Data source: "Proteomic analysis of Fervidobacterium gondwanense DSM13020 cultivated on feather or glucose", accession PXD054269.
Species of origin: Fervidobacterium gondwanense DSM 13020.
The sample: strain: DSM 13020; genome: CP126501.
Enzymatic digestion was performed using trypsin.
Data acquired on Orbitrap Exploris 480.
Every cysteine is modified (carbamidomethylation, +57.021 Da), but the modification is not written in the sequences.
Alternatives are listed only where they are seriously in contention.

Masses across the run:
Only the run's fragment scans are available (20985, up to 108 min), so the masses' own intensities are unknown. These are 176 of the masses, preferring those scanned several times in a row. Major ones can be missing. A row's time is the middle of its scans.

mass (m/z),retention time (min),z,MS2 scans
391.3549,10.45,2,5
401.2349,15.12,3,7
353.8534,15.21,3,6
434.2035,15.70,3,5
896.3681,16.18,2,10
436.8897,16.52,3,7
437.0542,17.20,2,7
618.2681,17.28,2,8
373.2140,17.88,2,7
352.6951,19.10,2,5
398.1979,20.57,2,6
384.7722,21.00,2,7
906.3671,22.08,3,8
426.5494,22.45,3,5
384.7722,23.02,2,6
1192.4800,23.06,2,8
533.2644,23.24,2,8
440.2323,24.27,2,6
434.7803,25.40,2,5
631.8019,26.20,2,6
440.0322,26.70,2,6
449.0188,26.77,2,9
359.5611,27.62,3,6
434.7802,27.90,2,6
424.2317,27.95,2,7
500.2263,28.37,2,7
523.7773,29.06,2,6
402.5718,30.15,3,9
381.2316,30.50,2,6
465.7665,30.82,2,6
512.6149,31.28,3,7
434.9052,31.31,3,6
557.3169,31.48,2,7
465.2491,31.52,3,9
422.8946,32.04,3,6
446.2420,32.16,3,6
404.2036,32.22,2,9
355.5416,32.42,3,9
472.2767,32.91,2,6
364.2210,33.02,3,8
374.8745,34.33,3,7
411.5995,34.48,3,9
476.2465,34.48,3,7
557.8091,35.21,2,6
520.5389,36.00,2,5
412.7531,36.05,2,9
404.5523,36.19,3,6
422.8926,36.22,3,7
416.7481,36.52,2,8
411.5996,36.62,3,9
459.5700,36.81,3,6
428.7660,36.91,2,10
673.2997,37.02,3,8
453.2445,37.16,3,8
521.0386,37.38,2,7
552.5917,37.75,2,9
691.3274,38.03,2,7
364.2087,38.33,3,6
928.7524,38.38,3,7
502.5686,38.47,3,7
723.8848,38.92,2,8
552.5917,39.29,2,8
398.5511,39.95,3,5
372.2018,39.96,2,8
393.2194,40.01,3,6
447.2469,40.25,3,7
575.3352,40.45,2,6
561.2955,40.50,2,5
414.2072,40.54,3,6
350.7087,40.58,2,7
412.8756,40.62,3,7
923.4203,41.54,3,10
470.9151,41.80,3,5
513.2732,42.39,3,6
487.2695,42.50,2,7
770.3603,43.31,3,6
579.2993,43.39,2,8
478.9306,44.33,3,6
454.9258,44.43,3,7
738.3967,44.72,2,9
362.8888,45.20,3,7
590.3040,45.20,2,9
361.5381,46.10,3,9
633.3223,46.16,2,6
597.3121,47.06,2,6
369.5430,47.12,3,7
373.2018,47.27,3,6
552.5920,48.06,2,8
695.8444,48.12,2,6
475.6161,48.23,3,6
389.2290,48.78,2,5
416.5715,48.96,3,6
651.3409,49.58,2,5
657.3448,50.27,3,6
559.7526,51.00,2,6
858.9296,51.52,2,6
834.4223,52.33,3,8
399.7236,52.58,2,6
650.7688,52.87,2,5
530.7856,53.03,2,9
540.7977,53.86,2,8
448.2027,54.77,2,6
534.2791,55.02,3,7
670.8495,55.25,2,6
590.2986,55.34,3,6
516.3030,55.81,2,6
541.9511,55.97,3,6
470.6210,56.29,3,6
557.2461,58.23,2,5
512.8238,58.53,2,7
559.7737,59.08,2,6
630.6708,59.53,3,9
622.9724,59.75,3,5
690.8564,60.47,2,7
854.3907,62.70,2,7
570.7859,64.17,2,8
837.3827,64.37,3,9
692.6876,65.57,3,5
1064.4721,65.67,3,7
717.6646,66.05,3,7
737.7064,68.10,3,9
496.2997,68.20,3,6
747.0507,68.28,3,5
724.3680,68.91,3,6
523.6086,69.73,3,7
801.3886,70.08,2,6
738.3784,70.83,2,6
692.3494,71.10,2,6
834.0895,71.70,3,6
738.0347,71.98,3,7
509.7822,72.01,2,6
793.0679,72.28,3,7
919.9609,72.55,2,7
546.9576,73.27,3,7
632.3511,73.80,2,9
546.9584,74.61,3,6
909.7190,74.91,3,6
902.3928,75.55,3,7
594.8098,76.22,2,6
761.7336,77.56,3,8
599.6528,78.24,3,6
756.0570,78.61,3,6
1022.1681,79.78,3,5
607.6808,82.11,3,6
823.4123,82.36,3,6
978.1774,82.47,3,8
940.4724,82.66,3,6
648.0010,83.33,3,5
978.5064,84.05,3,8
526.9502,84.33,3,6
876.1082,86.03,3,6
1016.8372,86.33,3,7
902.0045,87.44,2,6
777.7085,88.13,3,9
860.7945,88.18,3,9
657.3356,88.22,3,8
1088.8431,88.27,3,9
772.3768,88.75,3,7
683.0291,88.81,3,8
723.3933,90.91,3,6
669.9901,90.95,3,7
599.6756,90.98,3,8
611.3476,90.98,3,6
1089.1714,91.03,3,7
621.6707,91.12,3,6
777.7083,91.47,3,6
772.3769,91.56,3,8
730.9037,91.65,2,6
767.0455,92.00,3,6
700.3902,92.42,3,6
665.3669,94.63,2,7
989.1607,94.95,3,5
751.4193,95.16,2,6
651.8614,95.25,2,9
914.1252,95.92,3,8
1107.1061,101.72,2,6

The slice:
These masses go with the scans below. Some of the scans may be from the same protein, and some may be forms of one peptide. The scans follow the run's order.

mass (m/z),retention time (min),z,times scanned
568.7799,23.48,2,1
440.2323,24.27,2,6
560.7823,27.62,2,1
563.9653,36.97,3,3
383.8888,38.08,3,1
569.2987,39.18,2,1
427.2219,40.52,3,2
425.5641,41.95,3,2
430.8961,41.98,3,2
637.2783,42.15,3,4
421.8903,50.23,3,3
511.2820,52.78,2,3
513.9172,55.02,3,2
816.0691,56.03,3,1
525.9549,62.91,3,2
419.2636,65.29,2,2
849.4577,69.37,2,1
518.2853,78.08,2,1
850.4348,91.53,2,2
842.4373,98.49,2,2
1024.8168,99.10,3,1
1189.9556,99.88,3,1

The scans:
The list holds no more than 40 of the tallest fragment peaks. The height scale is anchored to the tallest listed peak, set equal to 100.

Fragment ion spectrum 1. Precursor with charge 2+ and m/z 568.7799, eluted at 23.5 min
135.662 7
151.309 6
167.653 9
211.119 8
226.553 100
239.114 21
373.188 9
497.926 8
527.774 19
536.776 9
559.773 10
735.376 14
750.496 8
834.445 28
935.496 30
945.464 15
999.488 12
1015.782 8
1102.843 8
Interpretation: HTVGM[Oxidation]YLSGR [60%]
Protein: Uncharacterized conserved protein, DUF1015 family (SAMN02745226_00796, A0A1M7SDN8), if the peptide is right
Matched peaks: a2 at 211.12, b2 at 239.11, parent-H2O++ at 559.77, y7-CH4SO at 735.38, y8-CH4SO at 834.45, y9-CH4SO at 935.50, y9 at 999.49

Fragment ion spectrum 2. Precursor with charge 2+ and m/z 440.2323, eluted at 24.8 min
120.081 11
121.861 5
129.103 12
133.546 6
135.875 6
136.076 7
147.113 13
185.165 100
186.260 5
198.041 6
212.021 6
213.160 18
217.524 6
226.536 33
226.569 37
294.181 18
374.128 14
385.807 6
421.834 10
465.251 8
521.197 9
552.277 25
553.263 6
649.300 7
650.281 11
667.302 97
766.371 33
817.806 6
Interpretation: LVDSGNFK [99%]
Protein: Uncharacterized conserved protein, DUF1015 family (SAMN02745226_00796, A0A1M7SDN8)
Matched peaks: Imm-F at 120.08, y1-H2O at 129.10, y1 at 147.11, a2 at 185.17, b2 at 213.16, y2 at 294.18, int. DSGN at 374.13, y5 at 552.28, y6-H2O at 649.30, y6-NH3 at 650.28, y6 at 667.30, y7 at 766.37

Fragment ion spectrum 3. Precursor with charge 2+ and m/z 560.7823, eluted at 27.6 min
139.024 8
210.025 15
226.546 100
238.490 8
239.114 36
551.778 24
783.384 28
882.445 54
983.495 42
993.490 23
Interpretation: HTVGMYLSGR [90%]
Protein: Uncharacterized conserved protein, DUF1015 family (SAMN02745226_00796, A0A1M7SDN8)
Matched peaks: b2 at 239.11, parent-H2O++ at 551.78, y7 at 783.38, y8 at 882.45, y9 at 983.50

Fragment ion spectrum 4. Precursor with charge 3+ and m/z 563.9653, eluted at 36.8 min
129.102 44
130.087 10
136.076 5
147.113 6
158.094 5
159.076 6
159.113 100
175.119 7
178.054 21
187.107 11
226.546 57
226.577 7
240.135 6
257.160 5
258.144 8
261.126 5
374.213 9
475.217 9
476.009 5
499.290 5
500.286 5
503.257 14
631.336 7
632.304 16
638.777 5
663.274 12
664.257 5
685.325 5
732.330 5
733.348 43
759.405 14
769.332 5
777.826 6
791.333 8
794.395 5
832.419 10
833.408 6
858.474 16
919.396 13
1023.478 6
Interpretation: IAAKPYDVVTEEQAR [99%]
Protein: Uncharacterized conserved protein, DUF1015 family (SAMN02745226_00796, A0A1M7SDN8)
Matched peaks: Imm-Y at 136.08, y1-NH3 at 158.09, y1 at 175.12, y3 at 374.21, int. PYDV at 475.22, y4 at 503.26, y5 at 632.30, y6 at 733.35, b7 at 759.41, y7 at 832.42, b8 at 858.47

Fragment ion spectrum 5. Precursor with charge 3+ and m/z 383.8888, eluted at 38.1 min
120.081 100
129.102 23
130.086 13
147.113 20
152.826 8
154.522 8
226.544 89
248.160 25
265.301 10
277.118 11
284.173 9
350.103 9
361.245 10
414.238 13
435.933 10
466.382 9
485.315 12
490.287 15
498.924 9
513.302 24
Interpretation: KVGEVFEITK [99%]
Protein: Uncharacterized conserved protein, DUF1015 family (SAMN02745226_00796, A0A1M7SDN8)
Matched peaks: Imm-F at 120.08, y1-H2O at 129.10, y1-NH3 at 130.09, y1 at 147.11, y2 at 248.16, int. FE at 277.12, y3 at 361.25, b4 at 414.24, y4 at 490.29, b5 at 513.30

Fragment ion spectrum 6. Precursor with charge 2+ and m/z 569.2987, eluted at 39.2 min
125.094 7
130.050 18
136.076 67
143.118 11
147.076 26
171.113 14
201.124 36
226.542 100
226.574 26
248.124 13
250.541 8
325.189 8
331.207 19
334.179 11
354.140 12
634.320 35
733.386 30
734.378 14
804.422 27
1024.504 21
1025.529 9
Interpretation: IGYAVSTDGVR [99%]
Protein: Predicted glycosyl hydrolase, GH43/DUF377 family (SAMN02745226_01311, A0A1M7SVR1)
Matched peaks: Imm-Y at 136.08, a2 at 143.12, b2 at 171.11, y3 at 331.21, b3 at 334.18, y6 at 634.32, y7 at 733.39, y8 at 804.42, y10 at 1024.50

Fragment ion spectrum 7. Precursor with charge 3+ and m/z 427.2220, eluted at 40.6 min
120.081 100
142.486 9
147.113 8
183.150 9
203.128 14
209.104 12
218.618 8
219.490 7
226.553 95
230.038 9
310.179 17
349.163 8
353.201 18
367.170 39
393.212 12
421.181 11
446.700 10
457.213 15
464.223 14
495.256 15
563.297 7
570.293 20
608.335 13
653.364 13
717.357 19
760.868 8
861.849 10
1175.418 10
Interpretation: AHTGPVFLM[Oxidation]YK [99%]
Protein: Uncharacterized conserved protein, DUF1015 family (SAMN02745226_00796, A0A1M7SDN8)
Matched peaks: Imm-F at 120.08, y1 at 147.11, b2 at 209.10, y2 at 310.18, b4-H2O at 349.16, b4 at 367.17, y3-CH4SO at 393.21, y3 at 457.21, b5 at 464.22, b6 at 563.30, y4 at 570.29, y5-CH4SO at 653.36, y5 at 717.36

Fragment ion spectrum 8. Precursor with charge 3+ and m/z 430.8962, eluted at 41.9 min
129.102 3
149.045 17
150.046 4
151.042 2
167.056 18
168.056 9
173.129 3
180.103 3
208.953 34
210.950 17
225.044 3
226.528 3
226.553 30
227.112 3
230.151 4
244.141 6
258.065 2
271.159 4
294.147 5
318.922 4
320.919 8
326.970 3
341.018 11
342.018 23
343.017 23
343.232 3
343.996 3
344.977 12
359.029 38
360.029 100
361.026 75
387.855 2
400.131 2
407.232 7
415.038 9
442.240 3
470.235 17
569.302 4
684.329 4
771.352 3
Interpretation: SRPEVDSLIM[Oxidation]K [90%]
Protein: Uncharacterized conserved protein, DUF1015 family (SAMN02745226_00796, A0A1M7SDN8)
Matched peaks: y1-H2O at 129.10, b2-NH3 at 227.11, y2-CH4SO at 230.15, b2 at 244.14, y2 at 294.15, y3-CH4SO at 343.23, y3 at 407.23, a4 at 442.24, b4 at 470.24, b5 at 569.30, b6 at 684.33, b7 at 771.35

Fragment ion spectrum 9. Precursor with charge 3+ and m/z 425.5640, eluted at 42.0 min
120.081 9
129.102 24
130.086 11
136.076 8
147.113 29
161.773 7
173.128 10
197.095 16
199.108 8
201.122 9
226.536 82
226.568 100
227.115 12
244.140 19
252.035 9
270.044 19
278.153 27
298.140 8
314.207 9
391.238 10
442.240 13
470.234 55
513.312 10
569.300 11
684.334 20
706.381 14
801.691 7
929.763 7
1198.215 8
Compared with scan 8, the neutral mass is about 16.00 Da lighter. Recurring here: that scan's b2, b4, b5 and b6. Moved by the same mass: that scan's y2 to 278.15, y3 to 391.24.
Interpretation: SRPEVDSLIMK [99%]
Protein: Uncharacterized conserved protein, DUF1015 family (SAMN02745226_00796, A0A1M7SDN8)
Matched peaks: y1-H2O at 129.10, y1-NH3 at 130.09, y1 at 147.11, b2-NH3 at 227.12, b2 at 244.14, y2 at 278.15, int. SLI at 314.21, y3 at 391.24, a4 at 442.24, b4 at 470.23, b5 at 569.30, b6 at 684.33, y6 at 706.38

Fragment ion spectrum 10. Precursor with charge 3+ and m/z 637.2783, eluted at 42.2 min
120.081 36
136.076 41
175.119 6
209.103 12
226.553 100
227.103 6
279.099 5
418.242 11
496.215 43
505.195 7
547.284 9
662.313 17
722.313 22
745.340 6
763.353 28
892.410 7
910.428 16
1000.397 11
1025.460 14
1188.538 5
Interpretation: HATGEPEYDFTDESGVR [99%]
Protein: Uncharacterized conserved protein, DUF1015 family (SAMN02745226_00796, A0A1M7SDN8)
Matched peaks: Imm-F at 120.08, Imm-Y at 136.08, y1 at 175.12, b2 at 209.10, int. EP at 227.10, int. YD at 279.10, y4 at 418.24, b5 at 496.22, int. PEYD at 505.20, y5 at 547.28, y6 at 662.31, b7 at 722.31, y7-H2O at 745.34, y7 at 763.35, y8-H2O at 892.41, y8 at 910.43, b9 at 1000.40, y9 at 1025.46

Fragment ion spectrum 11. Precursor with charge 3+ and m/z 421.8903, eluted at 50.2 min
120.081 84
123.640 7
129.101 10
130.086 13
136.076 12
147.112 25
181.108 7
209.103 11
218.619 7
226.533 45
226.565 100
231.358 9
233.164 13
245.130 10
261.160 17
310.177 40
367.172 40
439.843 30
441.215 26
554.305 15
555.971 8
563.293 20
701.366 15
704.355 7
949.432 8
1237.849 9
Compared with scan 7, the neutral mass is about 16.00 Da lighter. Recurring here: scan 7's b2, b4, b6, y1 and y2. Shifted by that mass: scan 7's y3 to 441.22, y4 to 554.31, y5 to 701.37.
Interpretation: AHTGPVFLMYK [99%]
Protein: Uncharacterized conserved protein, DUF1015 family (SAMN02745226_00796, A0A1M7SDN8)
Matched peaks: Imm-F at 120.08, y1-H2O at 129.10, y1-NH3 at 130.09, Imm-Y at 136.08, y1 at 147.11, a2 at 181.11, b2 at 209.10, int. FL-CO at 233.16, int. LM at 245.13, int. FL at 261.16, y2 at 310.18, b4 at 367.17, y3 at 441.22, y4 at 554.31, b6 at 563.29, y5 at 701.37

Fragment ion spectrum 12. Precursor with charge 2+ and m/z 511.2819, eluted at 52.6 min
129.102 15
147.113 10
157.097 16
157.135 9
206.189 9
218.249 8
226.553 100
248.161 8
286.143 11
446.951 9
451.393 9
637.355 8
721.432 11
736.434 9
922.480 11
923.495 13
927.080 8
Compared with scan 5, the neutral mass is about 128.10 Da lighter. Shared peaks include that scan's y1 and y2. Shifted by that mass: that scan's b4 to 286.14 (b3 here).
Interpretation: VGEVFEITK [99%]
Protein: Uncharacterized conserved protein, DUF1015 family (SAMN02745226_00796, A0A1M7SDN8)
Matched peaks: a2 at 129.10, y1 at 147.11, b2 at 157.10, y2 at 248.16, b3 at 286.14, y5 at 637.36, y6 at 736.43, y8 at 922.48

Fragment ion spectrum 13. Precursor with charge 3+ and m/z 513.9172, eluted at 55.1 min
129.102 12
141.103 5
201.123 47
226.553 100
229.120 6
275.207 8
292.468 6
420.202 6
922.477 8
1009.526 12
Interpretation: DLNGMSEEEFLKK [90%]
Protein: Uncharacterized conserved protein, DUF1015 family (SAMN02745226_00796, A0A1M7SDN8)
Matched peaks: y1-H2O at 129.10, a2 at 201.12, b2 at 229.12, y2 at 275.21, y7 at 922.48, y8 at 1009.53

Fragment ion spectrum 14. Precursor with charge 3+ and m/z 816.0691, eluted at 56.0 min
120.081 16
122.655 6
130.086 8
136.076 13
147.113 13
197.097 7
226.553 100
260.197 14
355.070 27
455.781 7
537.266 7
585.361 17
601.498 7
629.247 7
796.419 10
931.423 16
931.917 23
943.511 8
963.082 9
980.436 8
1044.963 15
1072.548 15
Interpretation: VSRPEINFEYSADTHDPEVLK [90%]
Protein: Uncharacterized conserved protein, DUF1015 family (SAMN02745226_00796, A0A1M7SDN8)
Matched peaks: Imm-F at 120.08, y1-NH3 at 130.09, Imm-Y at 136.08, y1 at 147.11, y2 at 260.20, y5 at 585.36, b16++ at 931.42, b16++ iso1 at 931.92, b8 at 943.51, b9 at 1072.55

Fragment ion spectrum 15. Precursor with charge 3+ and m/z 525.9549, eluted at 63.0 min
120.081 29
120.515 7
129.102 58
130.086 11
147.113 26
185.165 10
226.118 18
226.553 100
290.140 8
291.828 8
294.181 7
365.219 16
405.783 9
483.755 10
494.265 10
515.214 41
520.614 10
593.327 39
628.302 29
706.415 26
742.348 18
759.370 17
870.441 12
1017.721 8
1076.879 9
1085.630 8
Interpretation: DRNEINKIVEAFK [99%]
Protein: Uncharacterized conserved protein, DUF1015 family (SAMN02745226_00796, A0A1M7SDN8)
Matched peaks: Imm-F at 120.08, y1-H2O at 129.10, y1-NH3 at 130.09, y1 at 147.11, y2 at 294.18, y3 at 365.22, b8-NH3++ at 483.76, y4 at 494.27, b4 at 515.21, y5 at 593.33, b5 at 628.30, y6 at 706.42, b6 at 742.35, b7 at 870.44

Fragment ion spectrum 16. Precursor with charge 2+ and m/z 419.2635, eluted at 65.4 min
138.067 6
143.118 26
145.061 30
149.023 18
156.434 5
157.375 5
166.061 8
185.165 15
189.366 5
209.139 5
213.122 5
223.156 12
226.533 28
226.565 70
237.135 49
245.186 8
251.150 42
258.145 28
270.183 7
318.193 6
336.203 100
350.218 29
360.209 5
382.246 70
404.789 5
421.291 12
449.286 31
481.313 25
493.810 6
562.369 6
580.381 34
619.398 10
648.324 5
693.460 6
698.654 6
Interpretation: SGIVVHLI [99%]
Protein: Uncharacterized conserved protein, DUF1015 family (SAMN02745226_00796, A0A1M7SDN8)
Matched peaks: b2 at 145.06, y2 at 245.19, b3 at 258.15, int. GIV at 270.18, int. VVH at 336.20, int. VHL at 350.22, y3 at 382.25, int. IVVH at 449.29, y4 at 481.31, y5 at 580.38, y6 at 693.46

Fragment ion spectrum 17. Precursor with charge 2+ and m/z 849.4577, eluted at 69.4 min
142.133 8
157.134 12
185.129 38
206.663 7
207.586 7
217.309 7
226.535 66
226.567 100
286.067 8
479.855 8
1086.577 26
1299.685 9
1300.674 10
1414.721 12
Interpretation: IAVDGGVGNENALELVK [90%]
Protein: Ribulose-phosphate 3-epimerase (rpe, A0A1M7SIA4)
Matched peaks: a2 at 157.13, b2 at 185.13, y10 at 1086.58, y13 at 1299.69, y14 at 1414.72

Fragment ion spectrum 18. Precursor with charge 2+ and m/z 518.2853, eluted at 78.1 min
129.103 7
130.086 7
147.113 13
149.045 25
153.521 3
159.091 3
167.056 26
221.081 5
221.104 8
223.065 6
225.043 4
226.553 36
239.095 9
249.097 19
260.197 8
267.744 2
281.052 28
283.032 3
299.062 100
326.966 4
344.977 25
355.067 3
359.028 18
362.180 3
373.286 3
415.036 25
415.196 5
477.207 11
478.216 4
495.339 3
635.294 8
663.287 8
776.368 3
Interpretation: [Gln->pyro-Glu]-QHLDWLIK [99%]
Protein: Uncharacterized conserved protein, DUF1015 family (SAMN02745226_00796, A0A1M7SDN8)
Matched peaks: y1-H2O at 129.10, y1-NH3 at 130.09, y1 at 147.11, Imm-W at 159.09, a2 at 221.10, b2 at 249.10, y2 at 260.20, b3 at 362.18, y3 at 373.29, b4 at 477.21, a5 at 635.29, b5 at 663.29, b6 at 776.37

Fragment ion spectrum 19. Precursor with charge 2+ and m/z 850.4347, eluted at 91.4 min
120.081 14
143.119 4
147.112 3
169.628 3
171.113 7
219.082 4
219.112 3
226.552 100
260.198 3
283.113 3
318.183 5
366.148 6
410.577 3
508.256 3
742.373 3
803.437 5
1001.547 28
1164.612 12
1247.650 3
Interpretation: VAFAM[Oxidation]YPTSIDDLLK [99%]
Protein: Uncharacterized conserved protein, DUF1015 family (SAMN02745226_00796, A0A1M7SDN8)
Matched peaks: Imm-F at 120.08, a2 at 143.12, y1 at 147.11, b2 at 171.11, y2 at 260.20, b3 at 318.18, int. FAM[Oxidation] at 366.15, y7 at 803.44, y9 at 1001.55, y10 at 1164.61, y11-CH4SO at 1247.65

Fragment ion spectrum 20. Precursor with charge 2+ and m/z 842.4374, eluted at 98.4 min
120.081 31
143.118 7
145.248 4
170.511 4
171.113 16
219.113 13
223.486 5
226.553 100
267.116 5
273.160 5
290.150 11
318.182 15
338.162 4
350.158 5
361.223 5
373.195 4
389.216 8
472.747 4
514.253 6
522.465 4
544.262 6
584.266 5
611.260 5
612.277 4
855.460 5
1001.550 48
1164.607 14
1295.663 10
Compared with scan 19, the neutral mass is about 15.99 Da lighter. Recurring here: scan 19's b2, b3, y9 and y10.
Interpretation: VAFAMYPTSIDDLLK [90%]
Protein: Uncharacterized conserved protein, DUF1015 family (SAMN02745226_00796, A0A1M7SDN8)
Matched peaks: Imm-F at 120.08, a2 at 143.12, b2 at 171.11, int. AF at 219.11, int. AFA at 290.15, b3 at 318.18, a4 at 361.22, b4 at 389.22, int. PTSID at 514.25, y9 at 1001.55, y10 at 1164.61, y11 at 1295.66

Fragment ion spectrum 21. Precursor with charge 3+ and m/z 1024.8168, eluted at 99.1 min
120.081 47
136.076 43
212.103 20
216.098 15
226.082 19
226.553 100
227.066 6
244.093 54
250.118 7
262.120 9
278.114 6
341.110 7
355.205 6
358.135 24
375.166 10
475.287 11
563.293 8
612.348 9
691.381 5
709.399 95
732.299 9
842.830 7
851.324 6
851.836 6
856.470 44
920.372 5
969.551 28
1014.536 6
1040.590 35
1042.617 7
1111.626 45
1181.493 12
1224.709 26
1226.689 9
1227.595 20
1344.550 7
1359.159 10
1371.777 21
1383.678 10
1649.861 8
Interpretation: NENPNYTGEEEFNYFLAALFPHSQLK [90%]
Protein: Uncharacterized conserved protein, DUF1015 family (SAMN02745226_00796, A0A1M7SDN8)
Matched peaks: Imm-F at 120.08, Imm-Y at 136.08, int. NP at 212.10, a2 at 216.10, b2-H2O at 226.08, b2-NH3 at 227.07, b2 at 244.09, int. NY-CO at 250.12, int. FN at 262.12, int. NY at 278.11, b3-NH3 at 341.11, y6++ at 355.21, b3 at 358.14, int. PNY at 375.17, y4 at 475.29, int. PHSQL at 563.29, y5 at 612.35, y6-H2O at 691.38, y6 at 709.40, b6 at 732.30, y7 at 856.47, y8 at 969.55, y9 at 1040.59, y10 at 1111.63, y11 at 1224.71, y12 at 1371.78

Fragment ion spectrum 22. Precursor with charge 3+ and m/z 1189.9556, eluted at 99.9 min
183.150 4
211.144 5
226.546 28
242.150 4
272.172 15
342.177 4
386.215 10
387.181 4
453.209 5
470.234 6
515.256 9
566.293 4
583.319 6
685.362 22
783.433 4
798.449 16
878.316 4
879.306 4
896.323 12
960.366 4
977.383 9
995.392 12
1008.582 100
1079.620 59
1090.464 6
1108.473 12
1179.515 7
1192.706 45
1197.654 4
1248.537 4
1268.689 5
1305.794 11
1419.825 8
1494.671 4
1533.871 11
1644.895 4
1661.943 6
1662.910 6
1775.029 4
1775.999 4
Interpretation: TGTYDENDVIASLDVSILQNNLLAPILGIENPR [99%]
Protein: Uncharacterized conserved protein, DUF1015 family (SAMN02745226_00796, A0A1M7SDN8)
Matched peaks: int. PI-CO at 183.15, int. PI at 211.14, int. LQ at 242.15, y2 at 272.17, int. NNL at 342.18, y3 at 386.22, int. LQNN at 470.23, y4 at 515.26, y6 at 685.36, y7 at 798.45, b8-H2O at 878.32, b8-NH3 at 879.31, b8 at 896.32, b9-H2O at 977.38, b9 at 995.39, y9 at 1008.58, y10 at 1079.62, b10-H2O at 1090.46, b10 at 1108.47, b11 at 1179.52, y11 at 1192.71, b12-H2O at 1248.54, y12 at 1305.79, y13 at 1419.83, b14 at 1494.67, y14 at 1533.87, y15-NH3 at 1644.90, y15 at 1661.94, y16 at 1775.03

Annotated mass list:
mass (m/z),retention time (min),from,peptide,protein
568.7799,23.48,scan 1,HTVGM[Oxidation]YLSGR (uncertain),"Uncharacterized conserved protein, DUF1015 family (A0A1M7SDN8), if the peptide is right"
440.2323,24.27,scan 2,LVDSGNFK,"Uncharacterized conserved protein, DUF1015 family (A0A1M7SDN8)"
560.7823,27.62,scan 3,HTVGMYLSGR,"Uncharacterized conserved protein, DUF1015 family (A0A1M7SDN8)"
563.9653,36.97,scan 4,IAAKPYDVVTEEQAR,"Uncharacterized conserved protein, DUF1015 family (A0A1M7SDN8)"
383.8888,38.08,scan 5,KVGEVFEITK,"Uncharacterized conserved protein, DUF1015 family (A0A1M7SDN8)"
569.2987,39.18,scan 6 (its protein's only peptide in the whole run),IGYAVSTDGVR,"Predicted glycosyl hydrolase, GH43/DUF377 family (A0A1M7SVR1) (rests on one peptide)"
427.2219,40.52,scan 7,AHTGPVFLM[Oxidation]YK,"Uncharacterized conserved protein, DUF1015 family (A0A1M7SDN8)"
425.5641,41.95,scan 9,SRPEVDSLIMK,"Uncharacterized conserved protein, DUF1015 family (A0A1M7SDN8)"
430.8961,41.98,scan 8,SRPEVDSLIM[Oxidation]K,"Uncharacterized conserved protein, DUF1015 family (A0A1M7SDN8)"
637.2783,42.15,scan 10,HATGEPEYDFTDESGVR,"Uncharacterized conserved protein, DUF1015 family (A0A1M7SDN8)"
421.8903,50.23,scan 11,AHTGPVFLMYK,"Uncharacterized conserved protein, DUF1015 family (A0A1M7SDN8)"
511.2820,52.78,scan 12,VGEVFEITK,"Uncharacterized conserved protein, DUF1015 family (A0A1M7SDN8)"
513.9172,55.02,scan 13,DLNGMSEEEFLKK,"Uncharacterized conserved protein, DUF1015 family (A0A1M7SDN8)"
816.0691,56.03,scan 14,VSRPEINFEYSADTHDPEVLK,"Uncharacterized conserved protein, DUF1015 family (A0A1M7SDN8)"
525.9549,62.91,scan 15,DRNEINKIVEAFK,"Uncharacterized conserved protein, DUF1015 family (A0A1M7SDN8)"
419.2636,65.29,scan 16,SGIVVHLI,"Uncharacterized conserved protein, DUF1015 family (A0A1M7SDN8)"
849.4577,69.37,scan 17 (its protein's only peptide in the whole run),IAVDGGVGNENALELVK,rpe (rests on one peptide)
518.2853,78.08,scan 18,[Gln->pyro-Glu]-QHLDWLIK,"Uncharacterized conserved protein, DUF1015 family (A0A1M7SDN8)"
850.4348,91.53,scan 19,VAFAM[Oxidation]YPTSIDDLLK,"Uncharacterized conserved protein, DUF1015 family (A0A1M7SDN8)"
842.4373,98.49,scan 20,VAFAMYPTSIDDLLK,"Uncharacterized conserved protein, DUF1015 family (A0A1M7SDN8)"
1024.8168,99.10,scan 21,NENPNYTGEEEFNYFLAALFPHSQLK,"Uncharacterized conserved protein, DUF1015 family (A0A1M7SDN8)"
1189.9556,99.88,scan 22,TGTYDENDVIASLDVSILQNNLLAPILGIENPR,"Uncharacterized conserved protein, DUF1015 family (A0A1M7SDN8)"

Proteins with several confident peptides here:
- Scans 2, 3, 4, 5, 7, 8, 9, 10, 11, 12, 13, 14, 15, 16, 18, 19, 20, 21 and 22: 16 peptides of Uncharacterized conserved protein, DUF1015 family (SAMN02745226_00796, A0A1M7SDN8). These scans cover residues 19-33, 46-66, 70-77, 141-179, 187-199, 225-250, 260-281, 292-301, 309-341, 361-383 and 404-411 of its 411 residues. Scan 1 may belong here too.